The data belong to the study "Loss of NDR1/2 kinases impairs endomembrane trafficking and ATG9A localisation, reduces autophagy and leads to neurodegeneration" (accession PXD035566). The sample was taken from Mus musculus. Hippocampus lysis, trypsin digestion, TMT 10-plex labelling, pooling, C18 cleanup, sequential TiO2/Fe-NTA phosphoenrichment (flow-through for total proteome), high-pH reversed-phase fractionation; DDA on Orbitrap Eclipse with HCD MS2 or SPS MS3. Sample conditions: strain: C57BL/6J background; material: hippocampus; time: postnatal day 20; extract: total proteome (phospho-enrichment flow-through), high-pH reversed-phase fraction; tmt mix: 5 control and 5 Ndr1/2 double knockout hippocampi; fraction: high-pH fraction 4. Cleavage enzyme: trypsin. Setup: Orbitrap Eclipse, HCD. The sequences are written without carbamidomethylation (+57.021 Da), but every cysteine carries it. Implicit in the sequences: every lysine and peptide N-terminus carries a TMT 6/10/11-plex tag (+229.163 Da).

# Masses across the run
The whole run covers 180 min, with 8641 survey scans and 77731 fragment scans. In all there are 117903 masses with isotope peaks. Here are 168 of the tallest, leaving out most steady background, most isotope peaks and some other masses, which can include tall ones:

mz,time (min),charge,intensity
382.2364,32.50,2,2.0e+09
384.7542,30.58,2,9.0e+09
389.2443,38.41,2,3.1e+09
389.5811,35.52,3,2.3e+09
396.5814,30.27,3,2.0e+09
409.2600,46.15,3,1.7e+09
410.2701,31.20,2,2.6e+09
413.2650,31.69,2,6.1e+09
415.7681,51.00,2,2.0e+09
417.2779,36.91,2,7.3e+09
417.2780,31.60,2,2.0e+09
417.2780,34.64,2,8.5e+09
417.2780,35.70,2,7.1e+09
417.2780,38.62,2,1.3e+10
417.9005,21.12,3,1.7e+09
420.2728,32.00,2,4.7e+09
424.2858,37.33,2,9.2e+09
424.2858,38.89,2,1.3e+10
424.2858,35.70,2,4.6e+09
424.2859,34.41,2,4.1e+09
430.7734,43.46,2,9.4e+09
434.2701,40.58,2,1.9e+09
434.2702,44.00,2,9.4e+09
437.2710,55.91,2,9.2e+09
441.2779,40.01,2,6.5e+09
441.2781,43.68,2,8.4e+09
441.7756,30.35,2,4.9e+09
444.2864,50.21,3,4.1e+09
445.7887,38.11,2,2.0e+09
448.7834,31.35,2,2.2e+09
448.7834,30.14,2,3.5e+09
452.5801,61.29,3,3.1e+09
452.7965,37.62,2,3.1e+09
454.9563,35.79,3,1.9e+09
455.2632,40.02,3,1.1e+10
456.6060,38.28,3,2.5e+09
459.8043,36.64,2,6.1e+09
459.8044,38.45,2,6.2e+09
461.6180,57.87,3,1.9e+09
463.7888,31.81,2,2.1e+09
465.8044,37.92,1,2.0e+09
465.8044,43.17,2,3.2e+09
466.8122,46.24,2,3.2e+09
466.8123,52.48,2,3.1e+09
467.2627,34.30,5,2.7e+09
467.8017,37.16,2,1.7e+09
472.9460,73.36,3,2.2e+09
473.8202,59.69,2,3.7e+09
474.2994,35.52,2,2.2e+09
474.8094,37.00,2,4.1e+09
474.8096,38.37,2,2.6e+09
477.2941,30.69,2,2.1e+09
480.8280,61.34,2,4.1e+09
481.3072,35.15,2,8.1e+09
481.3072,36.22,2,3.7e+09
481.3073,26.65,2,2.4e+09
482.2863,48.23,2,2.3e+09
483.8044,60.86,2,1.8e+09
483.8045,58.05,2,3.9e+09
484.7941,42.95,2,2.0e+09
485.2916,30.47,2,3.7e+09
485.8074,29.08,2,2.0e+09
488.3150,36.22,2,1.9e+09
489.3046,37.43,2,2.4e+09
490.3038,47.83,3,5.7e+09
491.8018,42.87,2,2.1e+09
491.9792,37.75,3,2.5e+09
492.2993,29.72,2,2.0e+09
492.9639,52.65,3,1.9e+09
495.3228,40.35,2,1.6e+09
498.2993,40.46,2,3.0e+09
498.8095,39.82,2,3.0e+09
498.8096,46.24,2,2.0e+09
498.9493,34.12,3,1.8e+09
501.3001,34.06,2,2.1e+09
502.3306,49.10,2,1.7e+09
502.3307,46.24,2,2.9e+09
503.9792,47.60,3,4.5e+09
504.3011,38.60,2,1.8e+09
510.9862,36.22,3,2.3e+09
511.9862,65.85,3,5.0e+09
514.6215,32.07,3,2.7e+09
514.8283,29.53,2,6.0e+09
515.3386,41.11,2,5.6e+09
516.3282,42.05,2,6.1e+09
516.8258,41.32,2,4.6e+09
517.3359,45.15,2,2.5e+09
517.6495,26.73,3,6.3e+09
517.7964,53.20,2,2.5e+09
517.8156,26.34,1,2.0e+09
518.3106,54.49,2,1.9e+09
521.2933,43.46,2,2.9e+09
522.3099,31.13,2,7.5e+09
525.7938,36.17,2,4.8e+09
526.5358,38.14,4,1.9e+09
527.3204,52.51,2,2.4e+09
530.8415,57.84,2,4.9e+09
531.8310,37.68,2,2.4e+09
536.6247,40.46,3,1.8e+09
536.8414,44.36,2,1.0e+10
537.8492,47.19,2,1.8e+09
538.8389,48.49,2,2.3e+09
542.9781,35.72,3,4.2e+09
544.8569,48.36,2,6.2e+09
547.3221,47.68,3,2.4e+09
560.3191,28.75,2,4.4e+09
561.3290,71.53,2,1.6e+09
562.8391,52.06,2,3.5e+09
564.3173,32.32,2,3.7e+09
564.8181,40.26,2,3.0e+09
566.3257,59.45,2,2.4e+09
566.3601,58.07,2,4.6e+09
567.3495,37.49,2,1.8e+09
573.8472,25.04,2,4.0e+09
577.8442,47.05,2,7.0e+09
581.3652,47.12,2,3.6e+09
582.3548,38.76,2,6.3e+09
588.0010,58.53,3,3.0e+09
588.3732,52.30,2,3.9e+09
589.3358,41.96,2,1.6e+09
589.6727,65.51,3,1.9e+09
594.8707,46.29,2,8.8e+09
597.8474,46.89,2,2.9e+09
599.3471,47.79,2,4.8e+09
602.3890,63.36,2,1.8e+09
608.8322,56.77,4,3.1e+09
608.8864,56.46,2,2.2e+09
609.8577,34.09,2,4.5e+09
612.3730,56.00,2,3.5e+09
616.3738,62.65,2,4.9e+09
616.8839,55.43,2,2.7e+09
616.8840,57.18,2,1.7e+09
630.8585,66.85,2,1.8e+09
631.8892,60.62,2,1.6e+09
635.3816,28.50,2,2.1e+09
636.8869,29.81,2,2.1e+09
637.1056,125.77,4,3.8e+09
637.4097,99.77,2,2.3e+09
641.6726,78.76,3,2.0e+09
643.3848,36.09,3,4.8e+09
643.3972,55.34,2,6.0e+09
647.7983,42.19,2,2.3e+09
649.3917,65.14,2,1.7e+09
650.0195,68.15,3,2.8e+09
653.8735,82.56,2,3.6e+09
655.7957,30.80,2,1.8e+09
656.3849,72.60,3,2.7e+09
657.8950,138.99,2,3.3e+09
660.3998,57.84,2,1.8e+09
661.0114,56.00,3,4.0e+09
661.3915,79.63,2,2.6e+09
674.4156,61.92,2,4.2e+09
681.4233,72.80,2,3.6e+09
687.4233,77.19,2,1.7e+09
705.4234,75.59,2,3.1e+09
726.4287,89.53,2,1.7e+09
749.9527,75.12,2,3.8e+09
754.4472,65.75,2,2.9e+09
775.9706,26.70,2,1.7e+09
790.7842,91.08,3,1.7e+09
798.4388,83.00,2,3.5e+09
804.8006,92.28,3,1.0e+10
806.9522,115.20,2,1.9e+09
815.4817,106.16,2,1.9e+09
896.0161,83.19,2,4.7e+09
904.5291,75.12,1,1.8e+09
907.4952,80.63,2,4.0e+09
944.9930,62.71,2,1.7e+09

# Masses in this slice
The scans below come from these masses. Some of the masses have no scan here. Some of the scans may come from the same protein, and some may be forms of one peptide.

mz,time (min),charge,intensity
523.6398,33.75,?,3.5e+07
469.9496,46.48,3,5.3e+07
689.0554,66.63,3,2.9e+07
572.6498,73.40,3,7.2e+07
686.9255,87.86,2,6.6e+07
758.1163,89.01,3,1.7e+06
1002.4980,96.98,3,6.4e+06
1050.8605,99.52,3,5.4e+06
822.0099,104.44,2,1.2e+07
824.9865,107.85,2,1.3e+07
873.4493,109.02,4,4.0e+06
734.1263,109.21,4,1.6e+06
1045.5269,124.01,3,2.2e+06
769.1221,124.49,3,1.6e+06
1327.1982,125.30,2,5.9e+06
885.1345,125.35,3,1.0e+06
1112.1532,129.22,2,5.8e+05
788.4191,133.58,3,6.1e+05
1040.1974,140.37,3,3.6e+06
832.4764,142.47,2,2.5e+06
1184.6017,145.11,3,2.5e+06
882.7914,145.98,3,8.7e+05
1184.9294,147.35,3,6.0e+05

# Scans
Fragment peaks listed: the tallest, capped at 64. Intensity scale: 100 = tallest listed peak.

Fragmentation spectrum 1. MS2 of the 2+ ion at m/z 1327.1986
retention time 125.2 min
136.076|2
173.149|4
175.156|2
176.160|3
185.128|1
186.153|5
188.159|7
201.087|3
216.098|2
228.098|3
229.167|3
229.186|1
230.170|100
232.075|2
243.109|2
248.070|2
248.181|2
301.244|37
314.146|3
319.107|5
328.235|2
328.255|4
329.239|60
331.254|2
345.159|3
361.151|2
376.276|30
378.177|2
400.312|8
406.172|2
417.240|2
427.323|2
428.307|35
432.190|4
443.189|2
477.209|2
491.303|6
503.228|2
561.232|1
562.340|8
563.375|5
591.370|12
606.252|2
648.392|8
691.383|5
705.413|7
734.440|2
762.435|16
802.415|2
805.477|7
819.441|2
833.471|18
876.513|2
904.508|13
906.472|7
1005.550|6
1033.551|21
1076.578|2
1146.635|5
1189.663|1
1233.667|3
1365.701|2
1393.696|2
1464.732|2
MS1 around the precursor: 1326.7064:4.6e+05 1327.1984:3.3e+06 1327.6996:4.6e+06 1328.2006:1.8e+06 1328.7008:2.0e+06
Putative peptide: VVYGGGAAEISCALAVSQEADK (99%)
From: T-complex protein 1 subunit epsilon (Cct5, P80316)
Fragment ions: Imm-Y at 136.08, internal AL at 185.13, internal AE at 201.09, internal SQ at 216.10, cleaved tag at 230.17, internal CA at 232.08, internal GGGA at 243.11, internal SC at 248.07, a1 at 301.24, internal SCA at 319.11, b1 at 329.24, internal CAL at 345.16, internal ISC at 361.15, y1 at 376.28, a2 at 400.31, b2 at 428.31, internal ISCA at 432.19, y2 at 491.30, y3 at 562.34, a3 at 563.38, b3 at 591.37, b4 at 648.39, y4 at 691.38, b5 at 705.41, a6 at 734.44, b6 at 762.44, y5-17 at 802.42, a7 at 805.48, y5 at 819.44, b7 at 833.47, a8 at 876.51, b8 at 904.51, y6 at 906.47, y7 at 1005.55, b9 at 1033.55, y8 at 1076.58, b10 at 1146.64, y9 at 1189.66, b11 at 1233.67, a12 at 1365.70, b12 at 1393.70, b13 at 1464.73

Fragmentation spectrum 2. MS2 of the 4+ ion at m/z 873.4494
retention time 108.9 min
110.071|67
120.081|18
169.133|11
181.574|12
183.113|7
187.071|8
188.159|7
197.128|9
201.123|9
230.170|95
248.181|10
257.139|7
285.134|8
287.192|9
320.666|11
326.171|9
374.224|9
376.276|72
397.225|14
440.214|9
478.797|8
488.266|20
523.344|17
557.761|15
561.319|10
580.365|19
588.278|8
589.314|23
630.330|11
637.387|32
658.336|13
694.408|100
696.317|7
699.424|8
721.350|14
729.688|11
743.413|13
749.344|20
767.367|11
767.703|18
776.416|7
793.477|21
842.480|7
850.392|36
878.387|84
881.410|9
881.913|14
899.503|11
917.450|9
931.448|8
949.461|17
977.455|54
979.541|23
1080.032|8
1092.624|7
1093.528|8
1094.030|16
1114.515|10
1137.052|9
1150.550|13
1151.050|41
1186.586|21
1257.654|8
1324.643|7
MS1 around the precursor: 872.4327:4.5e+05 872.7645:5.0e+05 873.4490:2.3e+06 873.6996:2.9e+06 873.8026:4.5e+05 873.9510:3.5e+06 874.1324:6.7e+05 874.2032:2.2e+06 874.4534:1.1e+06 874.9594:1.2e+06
Putative peptide: GSNTCEVHFENTRVPVENVLGEVGGGFK (99%)
From: Complex I assembly factor ACAD9, mitochondrial (Acad9, Q8JZN5)
Fragment ions: Imm-H at 110.07, Imm-F at 120.08, internal VP-28 at 169.13, internal GE at 187.07, internal VP at 197.13, cleaved tag at 230.17, internal HF-28 at 257.14, internal HF at 285.13, b1 at 287.19, internal PVE at 326.17, b2 at 374.22, y1 at 376.28, internal PVEN at 440.21, b3 at 488.27, y2 at 523.34, b8^2 at 557.76, a4 at 561.32, y3 at 580.37, b4 at 589.31, y4 at 637.39, y5 at 694.41, a5 at 721.35, b5 at 749.34, b18^3 at 767.37, b18^3 iso1 at 767.70, y6 at 793.48, a6 at 850.39, b6 at 878.39, b13^2 at 881.41, b13^2 iso1 at 881.91, a7 at 949.46, b7 at 977.46, y8 at 979.54, y9 at 1092.62, b17^2 at 1093.53, b17^2 iso1 at 1094.03, b8 at 1114.52, b18^2 at 1150.55

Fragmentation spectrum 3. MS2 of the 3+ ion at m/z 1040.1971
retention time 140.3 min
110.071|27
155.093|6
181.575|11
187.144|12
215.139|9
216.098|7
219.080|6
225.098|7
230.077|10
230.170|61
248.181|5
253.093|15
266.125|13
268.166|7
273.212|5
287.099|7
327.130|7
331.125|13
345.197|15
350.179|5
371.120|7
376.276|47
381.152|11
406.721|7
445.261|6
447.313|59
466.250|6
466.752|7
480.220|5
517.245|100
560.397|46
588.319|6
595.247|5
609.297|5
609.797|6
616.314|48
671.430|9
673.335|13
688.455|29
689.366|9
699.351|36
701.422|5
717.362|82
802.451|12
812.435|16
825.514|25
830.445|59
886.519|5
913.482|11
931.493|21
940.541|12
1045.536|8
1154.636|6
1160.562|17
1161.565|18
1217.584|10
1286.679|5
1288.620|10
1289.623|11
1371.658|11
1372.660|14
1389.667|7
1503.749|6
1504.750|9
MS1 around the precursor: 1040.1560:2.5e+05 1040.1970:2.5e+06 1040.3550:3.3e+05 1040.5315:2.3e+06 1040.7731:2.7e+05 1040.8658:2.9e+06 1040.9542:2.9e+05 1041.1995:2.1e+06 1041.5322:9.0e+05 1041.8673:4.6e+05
Putative peptide: DGDVTITNDGATILSMMDVDHQIAK (99%)
From: T-complex protein 1 subunit epsilon (Cct5, P80316)
Fragment ions: Imm-H at 110.07, internal TI-28 at 187.14, internal TI at 215.14, internal TN at 216.10, internal SM at 219.08, internal DH-28 at 225.10, internal ND at 230.08, cleaved tag at 230.17, internal DH at 253.09, internal HQ at 266.13, internal NDG at 287.10, internal TND at 331.13, b1 at 345.20, y1 at 376.28, internal DHQ at 381.15, y2 at 447.31, internal VDHQ at 480.22, b3 at 517.25, y3 at 560.40, a4 at 588.32, b4 at 616.31, y4-17 at 671.43, y4 at 688.46, a5 at 689.37, b5-18 at 699.35, b5 at 717.36, a6 at 802.45, b6-18 at 812.44, y5 at 825.51, b6 at 830.45, b7-18 at 913.48, b7 at 931.49, y6 at 940.54, b8 at 1045.54, y8 at 1154.64, b9 at 1160.56, b9 iso1 at 1161.57, b10 at 1217.58, b11 at 1288.62, b11 iso1 at 1289.62, b12-18 at 1371.66, b12-18 iso1 at 1372.66, b12 at 1389.67, y11 at 1503.75, y11 iso1 at 1504.75

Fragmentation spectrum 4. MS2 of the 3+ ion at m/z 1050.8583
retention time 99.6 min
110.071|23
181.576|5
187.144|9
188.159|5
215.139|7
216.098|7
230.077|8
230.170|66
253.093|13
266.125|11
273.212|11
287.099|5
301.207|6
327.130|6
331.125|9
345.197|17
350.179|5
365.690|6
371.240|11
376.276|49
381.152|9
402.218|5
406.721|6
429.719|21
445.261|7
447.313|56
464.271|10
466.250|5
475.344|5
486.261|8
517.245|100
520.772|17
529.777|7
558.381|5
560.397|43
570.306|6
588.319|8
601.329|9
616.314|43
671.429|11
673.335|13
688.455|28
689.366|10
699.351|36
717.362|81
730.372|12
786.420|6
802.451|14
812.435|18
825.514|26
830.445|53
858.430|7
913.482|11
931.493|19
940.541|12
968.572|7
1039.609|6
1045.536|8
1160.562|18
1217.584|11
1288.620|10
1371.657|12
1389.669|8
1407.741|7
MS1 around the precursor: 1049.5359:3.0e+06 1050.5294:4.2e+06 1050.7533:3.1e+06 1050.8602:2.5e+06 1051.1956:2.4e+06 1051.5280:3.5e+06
Against scan 3, the neutral mass is about 31.98 Da heavier. Recurring here: scan 3's b11, b12, y1, y2, y3, y4, y5 and y6.
Putative peptide: DGDVTITNDGATILSM[Oxidation]M[Oxidation]DVDHQIAK (99%)
From: T-complex protein 1 subunit epsilon (Cct5, P80316)
Fragment ions: Imm-H at 110.07, internal TI-28 at 187.14, internal TI at 215.14, internal TN at 216.10, internal ND at 230.08, cleaved tag at 230.17, internal DH at 253.09, internal HQ at 266.13, internal NDG at 287.10, internal TND at 331.13, b1 at 345.20, y1 at 376.28, internal DHQ at 381.15, b2 at 402.22, y2 at 447.31, b3 at 517.25, y3 at 560.40, a4 at 588.32, b4 at 616.31, y4-17 at 671.43, y4 at 688.46, a5 at 689.37, b5-18 at 699.35, b5 at 717.36, a6 at 802.45, b6-18 at 812.44, y5 at 825.51, b6 at 830.45, b7-18 at 913.48, b7 at 931.49, y6 at 940.54, y7 at 1039.61, b8 at 1045.54, b9 at 1160.56, b10 at 1217.58, b11 at 1288.62, b12-18 at 1371.66, b12 at 1389.67

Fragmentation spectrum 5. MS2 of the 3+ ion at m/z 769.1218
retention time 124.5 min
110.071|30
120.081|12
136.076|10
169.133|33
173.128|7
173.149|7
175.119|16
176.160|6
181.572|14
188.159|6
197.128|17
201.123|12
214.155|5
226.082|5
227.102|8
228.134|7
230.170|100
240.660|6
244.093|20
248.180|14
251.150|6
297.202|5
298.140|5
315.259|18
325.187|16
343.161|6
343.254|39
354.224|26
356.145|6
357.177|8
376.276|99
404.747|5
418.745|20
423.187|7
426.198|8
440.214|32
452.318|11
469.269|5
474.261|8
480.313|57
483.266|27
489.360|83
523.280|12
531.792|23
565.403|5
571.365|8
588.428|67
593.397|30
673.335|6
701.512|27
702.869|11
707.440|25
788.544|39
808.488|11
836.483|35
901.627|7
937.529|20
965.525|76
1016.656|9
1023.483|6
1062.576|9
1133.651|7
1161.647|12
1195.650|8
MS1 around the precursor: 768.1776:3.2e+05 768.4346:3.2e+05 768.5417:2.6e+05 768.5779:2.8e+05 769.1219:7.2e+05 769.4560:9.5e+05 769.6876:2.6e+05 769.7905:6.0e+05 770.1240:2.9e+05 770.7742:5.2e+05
Putative peptide: LHLNEEPVQDLSIVLK (99%)
From: Pseudouridylate synthase RPUSD2 (Rpusd2, Q149F1)
Fragment ions: Imm-H at 110.07, internal PV-28 at 169.13, internal LS-28 at 173.13, internal PV at 197.13, internal LS at 201.12, internal NE-18 at 226.08, internal EP at 227.10, internal LN at 228.13, cleaved tag at 230.17, b2^2 at 240.66, internal NE at 244.09, internal HL at 251.15, b3^2 at 297.20, a1 at 315.26, internal PVQ at 325.19, internal VQD at 343.16, b1 at 343.25, b4^2 at 354.22, internal EEP at 356.15, internal LNE at 357.18, y1 at 376.28, b5^2 at 418.75, internal PVQD at 440.21, a2 at 452.32, b6-18^2 at 474.26, b2 at 480.31, b6^2 at 483.27, y2 at 489.36, b7-17^2 at 523.28, b7^2 at 531.79, a3 at 565.40, y3 at 588.43, b3 at 593.40, y4 at 701.51, b10^2 at 702.87, b4 at 707.44, y5 at 788.54, a5 at 808.49, b5 at 836.48, y6 at 901.63, a6 at 937.53, b6 at 965.53, y7 at 1016.66, b7 at 1062.58, a8 at 1133.65, b8 at 1161.65

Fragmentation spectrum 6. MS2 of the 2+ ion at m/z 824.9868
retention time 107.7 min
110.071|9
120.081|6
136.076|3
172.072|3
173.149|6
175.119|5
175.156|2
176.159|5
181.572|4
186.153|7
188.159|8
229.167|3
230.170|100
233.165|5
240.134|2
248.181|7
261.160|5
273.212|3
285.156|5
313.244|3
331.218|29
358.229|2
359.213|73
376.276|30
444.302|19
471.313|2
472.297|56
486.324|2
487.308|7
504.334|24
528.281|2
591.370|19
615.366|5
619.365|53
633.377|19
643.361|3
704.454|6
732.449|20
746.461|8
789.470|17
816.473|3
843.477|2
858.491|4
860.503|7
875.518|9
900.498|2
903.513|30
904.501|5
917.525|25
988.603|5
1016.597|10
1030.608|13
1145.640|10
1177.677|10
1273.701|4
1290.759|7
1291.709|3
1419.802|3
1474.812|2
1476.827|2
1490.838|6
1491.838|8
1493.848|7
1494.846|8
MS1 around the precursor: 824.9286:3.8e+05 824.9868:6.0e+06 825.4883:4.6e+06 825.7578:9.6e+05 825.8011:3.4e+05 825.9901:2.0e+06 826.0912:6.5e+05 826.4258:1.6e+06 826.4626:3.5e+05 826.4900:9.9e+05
Putative peptide: ELFLGNIEQK (99%)
From: Complex I assembly factor ACAD9, mitochondrial (Acad9, Q8JZN5)
Fragment ions: Imm-F at 120.08, internal GN at 172.07, cleaved tag at 230.17, internal LF-28 at 233.17, internal LF at 261.16, internal LGN at 285.16, a1 at 331.22, b1 at 359.21, y1 at 376.28, a2 at 444.30, b2 at 472.30, y2-18 at 486.32, y2-17 at 487.31, y2 at 504.33, a3 at 591.37, y3-18 at 615.37, b3 at 619.37, y3 at 633.38, a4 at 704.45, b4 at 732.45, y4 at 746.46, b5 at 789.47, p-17^2 at 816.47, y5-17 at 843.48, y5 at 860.50, a6 at 875.52, y6-17 at 900.50, b6 at 903.51, y6 at 917.53, a7 at 988.60, b7 at 1016.60, y7 at 1030.61, b8 at 1145.64, y8 at 1177.68, b9 at 1273.70, y9 at 1290.76

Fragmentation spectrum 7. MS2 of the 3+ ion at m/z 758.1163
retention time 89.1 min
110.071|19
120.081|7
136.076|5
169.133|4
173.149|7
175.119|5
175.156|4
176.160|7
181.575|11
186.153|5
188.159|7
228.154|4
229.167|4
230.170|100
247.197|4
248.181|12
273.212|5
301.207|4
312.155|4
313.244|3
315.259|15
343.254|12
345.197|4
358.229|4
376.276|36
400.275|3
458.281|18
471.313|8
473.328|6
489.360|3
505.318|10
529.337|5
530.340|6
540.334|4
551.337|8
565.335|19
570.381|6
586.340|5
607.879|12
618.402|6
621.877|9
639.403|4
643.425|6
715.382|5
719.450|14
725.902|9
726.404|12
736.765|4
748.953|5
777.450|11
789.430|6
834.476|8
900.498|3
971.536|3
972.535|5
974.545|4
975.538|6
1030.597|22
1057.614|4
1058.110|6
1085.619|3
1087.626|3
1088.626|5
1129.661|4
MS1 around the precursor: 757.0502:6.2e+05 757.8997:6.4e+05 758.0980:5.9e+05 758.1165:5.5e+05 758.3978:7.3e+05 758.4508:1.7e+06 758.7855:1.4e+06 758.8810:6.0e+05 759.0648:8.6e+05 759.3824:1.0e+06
Putative peptide: IDQEGKIPVDTLEK (99%)
From: Complex I assembly factor ACAD9, mitochondrial (Acad9, Q8JZN5)
Fragment ions: cleaved tag at 230.17, internal PVD at 312.16, a1 at 315.26, b1 at 343.25, y1 at 376.28, b2 at 458.28, y2 at 505.32, b6^2 at 565.34, b3 at 586.34, y3 at 618.40, b7^2 at 621.88, b4 at 715.38, y4 at 719.45, b10^2 at 777.45, y5 at 834.48, y7 at 1030.60, b6 at 1129.66

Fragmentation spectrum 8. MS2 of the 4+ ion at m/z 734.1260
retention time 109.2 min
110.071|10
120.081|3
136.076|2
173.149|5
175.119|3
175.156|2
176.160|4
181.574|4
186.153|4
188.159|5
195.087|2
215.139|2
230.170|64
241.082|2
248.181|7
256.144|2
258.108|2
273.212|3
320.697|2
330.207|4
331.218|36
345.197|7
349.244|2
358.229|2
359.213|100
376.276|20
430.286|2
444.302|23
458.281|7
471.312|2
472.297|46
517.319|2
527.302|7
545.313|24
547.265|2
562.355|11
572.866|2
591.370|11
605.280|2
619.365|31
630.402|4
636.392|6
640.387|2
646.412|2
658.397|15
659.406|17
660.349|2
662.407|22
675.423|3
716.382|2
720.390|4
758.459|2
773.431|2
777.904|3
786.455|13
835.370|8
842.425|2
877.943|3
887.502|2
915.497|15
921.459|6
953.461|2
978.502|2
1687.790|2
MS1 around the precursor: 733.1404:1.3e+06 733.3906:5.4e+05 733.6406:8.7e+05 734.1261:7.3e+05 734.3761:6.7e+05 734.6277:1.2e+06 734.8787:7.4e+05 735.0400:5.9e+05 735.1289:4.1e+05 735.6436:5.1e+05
Putative peptide: DLSLQEISAEDM[Oxidation]AFREGHPWK (99%)
From: Ermin (Ermn, Q5EBJ4)
Fragment ions: Imm-H at 110.07, Imm-F at 120.08, cleaved tag at 230.17, y3^2 at 330.21, b1 at 345.20, y1 at 376.28, a2 at 430.29, b2 at 458.28, a3 at 517.32, b3-18 at 527.30, b3 at 545.31, y2 at 562.36, a4 at 630.40, b4-18 at 640.39, b4 at 658.40, y3 at 659.41, a5 at 758.46, b5 at 786.46, a6 at 887.50, b6 at 915.50, y14-64^2 at 921.46, y14^2 at 953.46, p^3 at 978.50

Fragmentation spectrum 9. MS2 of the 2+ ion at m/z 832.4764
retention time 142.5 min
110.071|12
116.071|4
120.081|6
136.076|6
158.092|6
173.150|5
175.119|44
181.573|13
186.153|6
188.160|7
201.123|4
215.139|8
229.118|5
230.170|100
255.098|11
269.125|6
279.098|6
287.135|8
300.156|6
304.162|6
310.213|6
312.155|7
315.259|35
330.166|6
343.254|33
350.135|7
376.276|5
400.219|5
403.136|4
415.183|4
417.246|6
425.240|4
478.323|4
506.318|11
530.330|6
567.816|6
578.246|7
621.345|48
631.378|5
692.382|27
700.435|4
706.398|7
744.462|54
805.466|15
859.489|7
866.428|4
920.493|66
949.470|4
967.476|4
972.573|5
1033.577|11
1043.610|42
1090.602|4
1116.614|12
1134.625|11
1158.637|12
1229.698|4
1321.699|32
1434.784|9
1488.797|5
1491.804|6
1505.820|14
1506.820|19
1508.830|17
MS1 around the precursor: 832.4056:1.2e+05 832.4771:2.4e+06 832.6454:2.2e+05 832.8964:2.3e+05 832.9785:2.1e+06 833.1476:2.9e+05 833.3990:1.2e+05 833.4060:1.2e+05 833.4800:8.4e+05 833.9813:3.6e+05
Putative peptide: IYDALDITLIER (99%)
From: Arginine--tRNA ligase, cytoplasmic (Rars1, Q9D0I9)
Fragment ions: Imm-Y at 136.08, y1-17 at 158.09, y1 at 175.12, internal LD-28 at 201.12, internal IT at 215.14, internal LD at 229.12, cleaved tag at 230.17, internal YD at 279.10, y2-17 at 287.14, internal DAL at 300.16, y2 at 304.16, internal DIT-18 at 312.16, a1 at 315.26, internal DIT at 330.17, b1 at 343.25, internal YDA at 350.14, y3-17 at 400.22, internal DALD at 415.18, y3 at 417.25, a2 at 478.32, b2 at 506.32, y4 at 530.33, b3 at 621.35, y5 at 631.38, b4 at 692.38, y6 at 744.46, b5 at 805.47, y7 at 859.49, b6 at 920.49, y8 at 972.57, b7 at 1033.58, y9 at 1043.61, b8-18 at 1116.61, b8 at 1134.63, y10 at 1158.64, b9-18 at 1229.70, y11 at 1321.70

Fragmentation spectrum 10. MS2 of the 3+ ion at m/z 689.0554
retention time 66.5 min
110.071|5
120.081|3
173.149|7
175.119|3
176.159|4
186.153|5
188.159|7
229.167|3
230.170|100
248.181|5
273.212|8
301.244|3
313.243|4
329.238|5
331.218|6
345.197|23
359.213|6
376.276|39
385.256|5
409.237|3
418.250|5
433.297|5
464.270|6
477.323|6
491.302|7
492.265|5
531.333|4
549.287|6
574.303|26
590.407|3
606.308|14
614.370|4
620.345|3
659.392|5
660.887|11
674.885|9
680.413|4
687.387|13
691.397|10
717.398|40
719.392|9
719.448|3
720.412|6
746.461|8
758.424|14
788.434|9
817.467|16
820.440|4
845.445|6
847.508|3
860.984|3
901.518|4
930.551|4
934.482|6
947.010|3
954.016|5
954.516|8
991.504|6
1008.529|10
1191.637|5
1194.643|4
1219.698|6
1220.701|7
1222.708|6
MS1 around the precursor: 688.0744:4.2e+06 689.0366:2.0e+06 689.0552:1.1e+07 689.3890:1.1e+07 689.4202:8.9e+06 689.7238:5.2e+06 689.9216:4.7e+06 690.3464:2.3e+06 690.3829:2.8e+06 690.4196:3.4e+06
Putative peptide: DFGGITNGKPEDK (99%)
From: Complex I assembly factor ACAD9, mitochondrial (Acad9, Q8JZN5)
Fragment ions: Imm-F at 120.08, cleaved tag at 230.17, b1 at 345.20, y1 at 376.28, a2 at 464.27, y2 at 491.30, b2 at 492.27, b3 at 549.29, b4 at 606.31, y3 at 620.35, b9^2 at 674.89, a5 at 691.40, y4 at 717.40, b5 at 719.39, b6 at 820.44, b12^2 at 845.45, y12^2 at 860.98, b7 at 934.48, b8 at 991.50
Further peaks fit a co-eluting peptide: AASDIAM[Oxidation]TELPPTHPIR [z=3] - y1 at 175.12, y3 at 385.26, b4 at 574.30, b5 at 687.39, y6 at 720.41, b6 at 758.42, y7 at 817.47, y8 at 930.55

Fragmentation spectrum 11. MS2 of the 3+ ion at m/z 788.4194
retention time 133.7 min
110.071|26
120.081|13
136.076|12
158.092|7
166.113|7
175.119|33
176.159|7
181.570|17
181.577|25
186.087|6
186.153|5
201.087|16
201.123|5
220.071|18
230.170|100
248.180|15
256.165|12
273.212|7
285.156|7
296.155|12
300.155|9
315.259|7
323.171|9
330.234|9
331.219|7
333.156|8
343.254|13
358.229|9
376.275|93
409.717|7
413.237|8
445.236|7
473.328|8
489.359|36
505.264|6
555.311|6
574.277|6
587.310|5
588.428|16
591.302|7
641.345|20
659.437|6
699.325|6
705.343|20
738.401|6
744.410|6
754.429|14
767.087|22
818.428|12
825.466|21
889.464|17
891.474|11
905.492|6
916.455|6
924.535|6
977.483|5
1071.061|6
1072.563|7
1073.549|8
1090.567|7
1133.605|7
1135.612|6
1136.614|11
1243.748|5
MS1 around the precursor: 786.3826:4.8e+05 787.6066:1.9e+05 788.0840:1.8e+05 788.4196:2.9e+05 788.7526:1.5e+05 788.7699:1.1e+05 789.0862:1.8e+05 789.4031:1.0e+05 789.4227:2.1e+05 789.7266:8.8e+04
Putative peptide: QM[Oxidation]AEIAVNAVLTVADMERR at M+1 (99%)
From: T-complex protein 1 subunit epsilon (Cct5, P80316)
Fragment ions: y1-17 at 158.09, y2^2 at 166.11, y1 at 175.12, cleaved tag at 230.17, internal AVN at 285.16, y4^2 at 296.16, a1 at 330.23, y2 at 331.22, b1 at 358.23, internal EIAV at 413.24, b2 at 505.26, y4-17 at 574.28, y4 at 591.30, b4-64 at 641.35, b4 at 705.34, b5-64 at 754.43, b5 at 818.43, b6-64 at 825.47, b6 at 889.46, b7-64 at 924.54, y8 at 977.48, y9-18 at 1072.56, y9-17 at 1073.55, y9 at 1090.57

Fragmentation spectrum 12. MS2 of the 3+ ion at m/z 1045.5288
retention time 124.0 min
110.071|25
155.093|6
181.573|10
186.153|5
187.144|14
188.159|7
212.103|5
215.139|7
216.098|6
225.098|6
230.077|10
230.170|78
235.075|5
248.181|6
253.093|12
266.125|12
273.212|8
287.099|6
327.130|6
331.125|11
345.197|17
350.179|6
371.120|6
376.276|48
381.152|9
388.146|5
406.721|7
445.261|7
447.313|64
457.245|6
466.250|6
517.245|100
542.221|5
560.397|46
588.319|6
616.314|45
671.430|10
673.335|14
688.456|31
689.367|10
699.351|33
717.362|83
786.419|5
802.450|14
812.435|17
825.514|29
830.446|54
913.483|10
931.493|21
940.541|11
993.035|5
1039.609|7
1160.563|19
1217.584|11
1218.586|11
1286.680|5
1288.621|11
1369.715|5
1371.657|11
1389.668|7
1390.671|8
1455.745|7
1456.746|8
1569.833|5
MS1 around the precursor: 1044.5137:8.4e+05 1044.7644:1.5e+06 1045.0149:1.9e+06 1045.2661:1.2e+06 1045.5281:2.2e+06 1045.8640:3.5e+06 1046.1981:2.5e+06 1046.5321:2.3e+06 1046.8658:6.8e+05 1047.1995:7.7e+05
Against scan 4, this peptide measures about 15.99 Da lighter. Recurring here: scan 4's b12, y1, y2, y3, y4, y5, y6 and y7.
Putative peptide: DGDVTITNDGATILSMM[Oxidation]DVDHQIAK (50%); or DGDVTITNDGATILSM[Oxidation]MDVDHQIAK (50%)
Positional isomers that this scan does not fully resolve.
From: T-complex protein 1 subunit epsilon (Cct5, P80316)
Fragment ions (best match): Imm-H at 110.07, internal TI-28 at 187.14, internal TI at 215.14, internal TN at 216.10, internal DH-28 at 225.10, internal ND at 230.08, cleaved tag at 230.17, internal DH at 253.09, internal HQ at 266.13, internal NDG at 287.10, internal TND at 331.13, b1 at 345.20, y1 at 376.28, internal DHQ at 381.15, internal TNDG at 388.15, y2 at 447.31, b3 at 517.25, y3 at 560.40, a4 at 588.32, b4 at 616.31, y4-17 at 671.43, y4 at 688.46, a5 at 689.37, b5-18 at 699.35, b5 at 717.36, a6 at 802.45, b6-18 at 812.44, y5 at 825.51, b6 at 830.45, b7-18 at 913.48, b7 at 931.49, y6 at 940.54, y7 at 1039.61, b9 at 1160.56, b10 at 1217.58, b10 iso1 at 1218.59, b11 at 1288.62, b12-18 at 1371.66, b12 at 1389.67, b12 iso1 at 1390.67, y11-64 at 1455.75, y11-64 iso1 at 1456.75

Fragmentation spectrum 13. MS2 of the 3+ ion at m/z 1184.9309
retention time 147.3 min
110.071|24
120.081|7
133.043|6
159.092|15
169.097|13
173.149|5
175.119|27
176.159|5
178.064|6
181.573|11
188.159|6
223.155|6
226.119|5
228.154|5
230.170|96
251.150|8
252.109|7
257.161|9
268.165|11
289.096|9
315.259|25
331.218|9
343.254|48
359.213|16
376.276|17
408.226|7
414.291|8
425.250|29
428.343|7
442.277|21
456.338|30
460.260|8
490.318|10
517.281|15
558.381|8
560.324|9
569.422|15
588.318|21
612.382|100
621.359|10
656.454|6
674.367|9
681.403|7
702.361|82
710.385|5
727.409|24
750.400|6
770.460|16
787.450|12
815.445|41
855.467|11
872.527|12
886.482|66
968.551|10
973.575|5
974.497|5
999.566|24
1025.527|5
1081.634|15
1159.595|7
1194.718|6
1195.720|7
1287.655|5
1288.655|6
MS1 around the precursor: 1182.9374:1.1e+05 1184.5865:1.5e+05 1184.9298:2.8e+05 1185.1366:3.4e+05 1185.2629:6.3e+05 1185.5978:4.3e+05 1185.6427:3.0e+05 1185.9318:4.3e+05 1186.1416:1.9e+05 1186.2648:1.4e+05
Putative peptide: ETGANLAICQWGFDDEANHLLLQN[Deamidated]GLPAVR (99%)
From: T-complex protein 1 subunit epsilon (Cct5, P80316)
Fragment ions: Imm-H at 110.07, Imm-F at 120.08, Imm-C(cam) at 133.04, Imm-W at 159.09, internal PA at 169.10, y1 at 175.12, internal HL-28 at 223.16, cleaved tag at 230.17, internal HL at 251.15, internal NH at 252.11, y2-17 at 257.16, internal GLP at 268.17, internal CQ at 289.10, a1 at 331.22, b1 at 359.21, y4-17 at 425.25, y4 at 442.28, b2 at 460.26, b3 at 517.28, a4 at 560.32, b4 at 588.32, y6 at 612.38, a5 at 674.37, b5 at 702.36, y7-17 at 710.39, y7 at 727.41, a6 at 787.45, b6 at 815.45, y8 at 855.47, b7 at 886.48, y9 at 968.55, b8 at 999.57, y10 at 1081.63, b9 at 1159.60, y11 at 1194.72, y11 iso1 at 1195.72, b10 at 1287.66, b10 iso1 at 1288.66

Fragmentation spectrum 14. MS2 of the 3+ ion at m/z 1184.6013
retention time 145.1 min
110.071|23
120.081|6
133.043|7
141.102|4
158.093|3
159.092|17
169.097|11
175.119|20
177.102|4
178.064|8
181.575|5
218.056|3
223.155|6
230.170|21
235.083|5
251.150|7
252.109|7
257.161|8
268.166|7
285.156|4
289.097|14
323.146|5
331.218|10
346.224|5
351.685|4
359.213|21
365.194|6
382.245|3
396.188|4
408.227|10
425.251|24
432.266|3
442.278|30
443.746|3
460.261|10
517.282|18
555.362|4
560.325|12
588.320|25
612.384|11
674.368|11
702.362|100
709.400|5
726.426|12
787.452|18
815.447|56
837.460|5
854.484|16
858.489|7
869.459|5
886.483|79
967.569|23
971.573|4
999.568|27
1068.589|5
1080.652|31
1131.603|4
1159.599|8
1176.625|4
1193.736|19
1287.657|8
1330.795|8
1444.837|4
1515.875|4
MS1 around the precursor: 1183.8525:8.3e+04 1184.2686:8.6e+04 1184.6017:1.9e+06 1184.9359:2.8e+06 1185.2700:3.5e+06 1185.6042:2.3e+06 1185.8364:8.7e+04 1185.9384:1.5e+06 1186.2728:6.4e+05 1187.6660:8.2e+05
Relative to scan 13, the neutral mass is about 0.99 Da lighter. Shared peaks include scan 13's b6, b7, b8, b9, b10, y1, y4 and y6. Moved by the same mass: that scan's y7 to 726.43, y8 to 854.48, y9 to 967.57, y10 to 1080.65, y11 to 1193.74.
Putative peptide: ETGANLAICQWGFDDEANHLLLQNGLPAVR (99%)
From: T-complex protein 1 subunit epsilon (Cct5, P80316)
Fragment ions: Imm-H at 110.07, Imm-F at 120.08, Imm-C(cam) at 133.04, internal PA-28 at 141.10, y1-17 at 158.09, Imm-W at 159.09, internal PA at 169.10, y1 at 175.12, internal HL-28 at 223.16, cleaved tag at 230.17, internal HL at 251.15, internal NH at 252.11, y2-17 at 257.16, internal GLP at 268.17, internal NGL at 285.16, internal CQ at 289.10, internal ANH at 323.15, a1 at 331.22, b1 at 359.21, internal NHL at 365.19, y4-17 at 425.25, a2 at 432.27, y4 at 442.28, b2 at 460.26, b3 at 517.28, y5 at 555.36, a4 at 560.33, b4 at 588.32, y6 at 612.38, a5 at 674.37, b5 at 702.36, y7-17 at 709.40, y7 at 726.43, a6 at 787.45, b6 at 815.45, y8-17 at 837.46, y8 at 854.48, a7 at 858.49, b7-17 at 869.46, b7 at 886.48, y9 at 967.57, a8 at 971.57, b8 at 999.57, y10 at 1080.65, a9 at 1131.60, b9 at 1159.60, y11 at 1193.74, b10 at 1287.66, y12 at 1330.80, y13 at 1444.84, y14 at 1515.88

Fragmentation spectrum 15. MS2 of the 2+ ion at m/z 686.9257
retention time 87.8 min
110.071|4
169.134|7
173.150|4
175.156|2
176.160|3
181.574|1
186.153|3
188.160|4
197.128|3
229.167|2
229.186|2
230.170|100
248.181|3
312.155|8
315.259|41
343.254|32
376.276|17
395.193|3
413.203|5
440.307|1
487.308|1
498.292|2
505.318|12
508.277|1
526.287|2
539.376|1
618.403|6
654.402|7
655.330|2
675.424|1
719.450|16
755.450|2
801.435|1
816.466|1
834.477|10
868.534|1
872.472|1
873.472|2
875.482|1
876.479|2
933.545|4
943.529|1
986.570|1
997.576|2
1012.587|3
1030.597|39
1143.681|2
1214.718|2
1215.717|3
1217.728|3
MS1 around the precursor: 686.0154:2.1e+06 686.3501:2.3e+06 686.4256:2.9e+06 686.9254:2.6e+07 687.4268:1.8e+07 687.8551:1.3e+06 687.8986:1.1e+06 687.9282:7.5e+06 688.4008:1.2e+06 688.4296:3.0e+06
Compared with scan 7, the neutral mass is about 899.49 Da lighter. Recurring here: that scan's b1, y1, y2, y3, y4, y5 and y7.
Putative peptide: IPVDTLEK (99%)
From: Complex I assembly factor ACAD9, mitochondrial (Acad9, Q8JZN5)
Fragment ions: internal PV-28 at 169.13, internal PV at 197.13, cleaved tag at 230.17, internal PVD at 312.16, a1 at 315.26, b1 at 343.25, y1 at 376.28, internal PVDT at 413.20, b2 at 440.31, y2-18 at 487.31, y2 at 505.32, internal PVDTL at 526.29, b3 at 539.38, y3 at 618.40, b4 at 654.40, internal PVDTLE at 655.33, y4 at 719.45, b5 at 755.45, y5-18 at 816.47, y5 at 834.48, b6 at 868.53, y6 at 933.55, b7 at 997.58, y7-18 at 1012.59, y7 at 1030.60

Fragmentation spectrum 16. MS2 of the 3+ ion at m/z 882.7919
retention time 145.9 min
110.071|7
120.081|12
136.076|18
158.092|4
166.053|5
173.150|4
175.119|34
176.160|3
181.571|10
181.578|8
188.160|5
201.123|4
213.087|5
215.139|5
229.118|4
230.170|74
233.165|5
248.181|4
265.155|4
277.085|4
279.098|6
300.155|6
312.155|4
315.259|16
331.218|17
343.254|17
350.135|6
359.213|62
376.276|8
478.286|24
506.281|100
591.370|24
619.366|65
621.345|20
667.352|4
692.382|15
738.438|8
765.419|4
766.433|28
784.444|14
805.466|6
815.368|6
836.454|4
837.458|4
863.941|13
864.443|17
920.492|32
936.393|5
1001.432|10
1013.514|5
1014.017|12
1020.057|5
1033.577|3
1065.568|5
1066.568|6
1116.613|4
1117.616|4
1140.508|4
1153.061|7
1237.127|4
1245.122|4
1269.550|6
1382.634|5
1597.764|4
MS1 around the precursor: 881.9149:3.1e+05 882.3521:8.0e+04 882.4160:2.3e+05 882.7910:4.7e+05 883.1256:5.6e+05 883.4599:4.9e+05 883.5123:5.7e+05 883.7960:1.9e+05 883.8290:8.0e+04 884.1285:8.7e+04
Against scan 9, the neutral mass is about 982.42 Da heavier. Shared peaks include that scan's b1, b3, b4, b5, b6, b7 and y1.
Putative peptide: IYDALDITLIERGESFYQDR (90%)
From: Arginine--tRNA ligase, cytoplasmic (Rars1, Q9D0I9)
Fragment ions: Imm-F at 120.08, Imm-Y at 136.08, y1-17 at 158.09, y1 at 175.12, cleaved tag at 230.17, internal DAL at 300.16, a1 at 315.26, b1 at 343.25, internal YDA at 350.14, b3 at 621.35, b4 at 692.38, b5 at 805.47, y6 at 815.37, y14^2 at 863.94, y14^2 iso1 at 864.44, b6 at 920.49, y8 at 1001.43, y17^2 at 1013.51, y17^2 iso1 at 1014.02, b7 at 1033.58, b8-18 at 1116.61, b8-18 iso1 at 1117.62, y9-17 at 1140.51, y10-17 at 1269.55, y11-17 at 1382.63

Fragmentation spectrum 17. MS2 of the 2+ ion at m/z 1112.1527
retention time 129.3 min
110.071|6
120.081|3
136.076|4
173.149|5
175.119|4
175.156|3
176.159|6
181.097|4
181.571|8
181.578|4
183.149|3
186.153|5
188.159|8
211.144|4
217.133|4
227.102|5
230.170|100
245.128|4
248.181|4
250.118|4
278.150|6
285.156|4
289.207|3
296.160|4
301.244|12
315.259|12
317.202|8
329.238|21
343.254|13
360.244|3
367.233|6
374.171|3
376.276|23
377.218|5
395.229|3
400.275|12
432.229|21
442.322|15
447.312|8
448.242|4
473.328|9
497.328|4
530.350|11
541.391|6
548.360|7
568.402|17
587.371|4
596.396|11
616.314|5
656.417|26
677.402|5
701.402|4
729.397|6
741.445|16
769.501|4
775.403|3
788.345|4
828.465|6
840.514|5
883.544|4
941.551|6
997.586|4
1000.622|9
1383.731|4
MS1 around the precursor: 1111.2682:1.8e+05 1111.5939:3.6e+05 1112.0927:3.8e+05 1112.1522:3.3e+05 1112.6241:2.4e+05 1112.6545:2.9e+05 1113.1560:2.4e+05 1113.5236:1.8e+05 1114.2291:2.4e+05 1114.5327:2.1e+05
Putative peptide: VLVDINNPEPLIQ[Deamidated]TAK (99%)
From: T-complex protein 1 subunit epsilon (Cct5, P80316)
Fragment ions: cleaved tag at 230.17, a1 at 301.24, b1 at 329.24, y1 at 376.28, b2 at 442.32, y2 at 447.31, y3-18 at 530.35, b3 at 541.39, y3 at 548.36, b4 at 656.42, y4 at 677.40, b5 at 769.50, b6 at 883.54, b7 at 997.59, y7 at 1000.62

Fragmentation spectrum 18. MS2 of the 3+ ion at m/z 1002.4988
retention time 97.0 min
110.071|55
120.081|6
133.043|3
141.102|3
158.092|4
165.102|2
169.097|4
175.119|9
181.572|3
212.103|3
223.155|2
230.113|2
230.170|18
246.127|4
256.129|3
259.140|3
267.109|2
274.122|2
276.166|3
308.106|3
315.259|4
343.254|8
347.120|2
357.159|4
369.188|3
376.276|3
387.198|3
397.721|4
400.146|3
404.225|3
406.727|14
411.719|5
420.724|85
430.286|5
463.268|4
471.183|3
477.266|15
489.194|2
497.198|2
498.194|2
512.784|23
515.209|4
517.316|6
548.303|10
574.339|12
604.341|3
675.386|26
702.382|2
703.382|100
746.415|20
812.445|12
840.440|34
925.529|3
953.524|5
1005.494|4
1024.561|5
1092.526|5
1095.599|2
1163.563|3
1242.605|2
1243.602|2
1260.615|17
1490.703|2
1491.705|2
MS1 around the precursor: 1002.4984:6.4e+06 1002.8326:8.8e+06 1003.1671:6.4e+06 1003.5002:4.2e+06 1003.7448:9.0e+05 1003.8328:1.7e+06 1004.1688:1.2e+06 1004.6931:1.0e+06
Putative peptide: LSSGEHIAAFCLTEPASGSDAASIQTR (99%)
From: Complex I assembly factor ACAD9, mitochondrial (Acad9, Q8JZN5)
Fragment ions: Imm-H at 110.07, Imm-F at 120.08, Imm-C(cam) at 133.04, internal PA-28 at 141.10, y1-17 at 158.09, internal PA at 169.10, y1 at 175.12, internal QT-18 at 212.10, internal QT at 230.11, cleaved tag at 230.17, internal CL-28 at 246.13, internal PAS at 256.13, y2-17 at 259.14, internal EH at 267.11, internal CL at 274.12, y2 at 276.17, internal FC at 308.11, a1 at 315.26, b1 at 343.25, internal SGSD at 347.12, y3-17 at 387.20, y3 at 404.23, b6-18^2 at 411.72, b6^2 at 420.72, b2 at 430.29, b7^2 at 477.27, b8^2 at 512.78, internal PASGSD at 515.21, b3 at 517.32, b9^2 at 548.30, b4 at 574.34, y5 at 604.34, a5 at 675.39, b5 at 703.38, y7 at 746.42, a6 at 812.45, b6 at 840.44, a7 at 925.53, b7 at 953.52, y10 at 1005.49, b8 at 1024.56, y11 at 1092.53, b9 at 1095.60, y12 at 1163.56, y13-18 at 1242.61, y13-18 iso1 at 1243.60, y13 at 1260.62, y15 at 1490.70, y15 iso1 at 1491.71

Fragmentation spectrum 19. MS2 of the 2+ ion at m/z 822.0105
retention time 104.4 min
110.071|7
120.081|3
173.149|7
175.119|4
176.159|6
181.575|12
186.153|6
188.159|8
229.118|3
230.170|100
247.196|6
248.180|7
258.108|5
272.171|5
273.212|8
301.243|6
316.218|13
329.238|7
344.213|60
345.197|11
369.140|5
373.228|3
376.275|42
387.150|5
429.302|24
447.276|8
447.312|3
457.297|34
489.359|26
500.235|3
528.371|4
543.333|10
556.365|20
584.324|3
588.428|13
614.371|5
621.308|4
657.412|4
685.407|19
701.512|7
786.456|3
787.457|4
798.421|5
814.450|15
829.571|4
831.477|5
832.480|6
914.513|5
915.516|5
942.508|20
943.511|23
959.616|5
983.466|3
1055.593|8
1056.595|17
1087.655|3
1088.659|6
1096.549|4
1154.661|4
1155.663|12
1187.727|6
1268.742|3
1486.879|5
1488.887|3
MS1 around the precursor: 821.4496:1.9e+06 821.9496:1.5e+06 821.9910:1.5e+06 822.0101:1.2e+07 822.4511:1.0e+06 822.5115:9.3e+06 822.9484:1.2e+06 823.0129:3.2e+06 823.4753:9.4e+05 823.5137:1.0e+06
Putative peptide: NIVEEQLVLK (99%)
From: Complex I assembly factor ACAD9, mitochondrial (Acad9, Q8JZN5)
Fragment ions: internal VE at 229.12, cleaved tag at 230.17, internal EQ at 258.11, a1 at 316.22, b1 at 344.21, internal EEQ-18 at 369.14, y1 at 376.28, internal EEQ at 387.15, a2 at 429.30, b2 at 457.30, y2 at 489.36, internal EEQL at 500.24, a3 at 528.37, b3 at 556.37, y3 at 588.43, a4 at 657.41, b4 at 685.41, y4 at 701.51, a5 at 786.46, b5 at 814.45, y5 at 829.57, a6 at 914.51, a6 iso1 at 915.52, b6 at 942.51, b6 iso1 at 943.51, b7 at 1055.59, y7 at 1087.66, b8 at 1154.66

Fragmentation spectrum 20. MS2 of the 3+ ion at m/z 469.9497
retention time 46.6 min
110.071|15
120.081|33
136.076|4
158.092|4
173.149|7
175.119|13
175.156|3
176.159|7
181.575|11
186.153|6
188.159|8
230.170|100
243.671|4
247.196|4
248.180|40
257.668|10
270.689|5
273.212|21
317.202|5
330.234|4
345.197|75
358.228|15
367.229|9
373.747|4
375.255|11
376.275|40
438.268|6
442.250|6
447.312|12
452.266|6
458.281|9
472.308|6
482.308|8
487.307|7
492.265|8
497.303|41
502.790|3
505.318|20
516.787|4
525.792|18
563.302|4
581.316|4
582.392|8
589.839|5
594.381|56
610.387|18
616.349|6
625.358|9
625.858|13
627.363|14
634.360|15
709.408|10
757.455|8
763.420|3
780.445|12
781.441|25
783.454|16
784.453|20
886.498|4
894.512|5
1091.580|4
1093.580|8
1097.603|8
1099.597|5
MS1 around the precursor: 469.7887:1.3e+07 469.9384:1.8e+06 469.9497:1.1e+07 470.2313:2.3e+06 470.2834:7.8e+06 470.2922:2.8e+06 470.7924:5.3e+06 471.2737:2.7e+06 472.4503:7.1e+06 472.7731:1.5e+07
Putative peptide: QRLFEEK (99%)
From: Arginine--tRNA ligase, cytoplasmic (Rars1, Q9D0I9)
Fragment ions: Imm-F at 120.08, cleaved tag at 230.17, b2^2 at 257.67, a1 at 330.23, b1 at 358.23, y1 at 376.28, b5^2 at 452.27, y2-18 at 487.31, b2-17 at 497.30, y2 at 505.32, b6^2 at 516.79, b3-17 at 610.39, y3-18 at 616.35, y3 at 634.36, b4-17 at 757.46, y4-18 at 763.42, b5-17 at 886.50, y5 at 894.51

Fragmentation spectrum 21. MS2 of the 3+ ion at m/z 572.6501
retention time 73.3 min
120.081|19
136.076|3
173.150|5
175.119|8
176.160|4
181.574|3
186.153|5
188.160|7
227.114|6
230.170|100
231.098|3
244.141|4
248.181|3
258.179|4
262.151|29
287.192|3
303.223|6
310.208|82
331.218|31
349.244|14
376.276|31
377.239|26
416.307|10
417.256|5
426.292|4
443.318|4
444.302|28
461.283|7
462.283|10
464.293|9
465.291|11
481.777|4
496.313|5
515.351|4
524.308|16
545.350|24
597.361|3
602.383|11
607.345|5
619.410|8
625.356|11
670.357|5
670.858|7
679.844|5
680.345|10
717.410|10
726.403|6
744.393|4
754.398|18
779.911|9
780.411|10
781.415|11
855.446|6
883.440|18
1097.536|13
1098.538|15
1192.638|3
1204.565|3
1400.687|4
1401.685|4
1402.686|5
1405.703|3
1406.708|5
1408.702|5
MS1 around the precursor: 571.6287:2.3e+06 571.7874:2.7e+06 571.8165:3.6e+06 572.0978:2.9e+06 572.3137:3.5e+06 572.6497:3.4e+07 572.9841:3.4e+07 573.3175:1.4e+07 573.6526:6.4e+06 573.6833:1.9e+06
Putative peptide: FFTEEVDSRK (99%)
From: Complex I assembly factor ACAD9, mitochondrial (Acad9, Q8JZN5)
Fragment ions: Imm-F at 120.08, cleaved tag at 230.17, internal TE at 231.10, internal SR at 244.14, y2-17^2 at 258.18, y3^2 at 310.21, a1 at 349.24, y1 at 376.28, b1 at 377.24, y5^2 at 417.26, y6^2 at 481.78, a2 at 496.31, y2-17 at 515.35, b2 at 524.31, a3 at 597.36, y3-17 at 602.38, b3-18 at 607.35, y3 at 619.41, b3 at 625.36, y9^2 at 670.36, y9^2 iso1 at 670.86, y4-17 at 717.41, a4 at 726.40, b4 at 754.40, a5 at 855.45, b5 at 883.44, b7 at 1097.54, b7 iso1 at 1098.54, y8 at 1192.64

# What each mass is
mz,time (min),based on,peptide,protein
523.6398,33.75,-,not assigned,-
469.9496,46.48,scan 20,QRLFEEK,Rars1
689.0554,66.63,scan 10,DFGGITNGKPEDK,Acad9
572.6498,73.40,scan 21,FFTEEVDSRK,Acad9
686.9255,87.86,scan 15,IPVDTLEK,Acad9
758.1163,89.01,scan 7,IDQEGKIPVDTLEK,Acad9
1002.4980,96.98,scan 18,LSSGEHIAAFCLTEPASGSDAASIQTR,Acad9
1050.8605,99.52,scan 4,DGDVTITNDGATILSM[Oxidation]M[Oxidation]DVDHQIAK,Cct5
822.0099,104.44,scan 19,NIVEEQLVLK,Acad9
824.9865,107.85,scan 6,ELFLGNIEQK,Acad9
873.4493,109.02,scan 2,GSNTCEVHFENTRVPVENVLGEVGGGFK,Acad9
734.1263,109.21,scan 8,DLSLQEISAEDM[Oxidation]AFREGHPWK,Ermn
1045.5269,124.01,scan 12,DGDVTITNDGATILSMM[Oxidation]DVDHQIAK (site uncertain),Cct5
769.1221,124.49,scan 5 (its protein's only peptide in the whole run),LHLNEEPVQDLSIVLK,Rpusd2 (rests on one peptide)
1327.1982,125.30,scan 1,VVYGGGAAEISCALAVSQEADK,Cct5
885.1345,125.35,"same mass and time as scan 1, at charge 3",VVYGGGAAEISCALAVSQEADK,Cct5
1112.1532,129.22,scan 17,VLVDINNPEPLIQ[Deamidated]TAK,Cct5
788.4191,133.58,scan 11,QM[Oxidation]AEIAVNAVLTVADMERR at M+1,Cct5
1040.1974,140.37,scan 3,DGDVTITNDGATILSMMDVDHQIAK,Cct5
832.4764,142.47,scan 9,IYDALDITLIER,Rars1
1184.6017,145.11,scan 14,ETGANLAICQWGFDDEANHLLLQNGLPAVR,Cct5
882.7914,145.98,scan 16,IYDALDITLIERGESFYQDR,Rars1
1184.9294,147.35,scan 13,ETGANLAICQWGFDDEANHLLLQN[Deamidated]GLPAVR,Cct5

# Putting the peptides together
- Scans 1, 3, 4, 11, 12, 13, 14 and 17: 5 peptides of T-complex protein 1 subunit epsilon (Cct5, P80316). These scans cover residues 65-89, 155-170, 184-202, 294-323 and 418-439 of its 541 residues.
- Scans 2, 6, 7, 10, 15, 18, 19 and 21: 8 peptides of Complex I assembly factor ACAD9, mitochondrial (Acad9, Q8JZN5). These scans cover residues 46-55, 81-104, 173-199, 254-266, 271-298 and 526-535 of its 625 residues.
- Scans 9, 16 and 20: 3 peptides of Arginine--tRNA ligase, cytoplasmic (Rars1, Q9D0I9). These scans cover residues 322-341 and 394-400 of its 660 residues.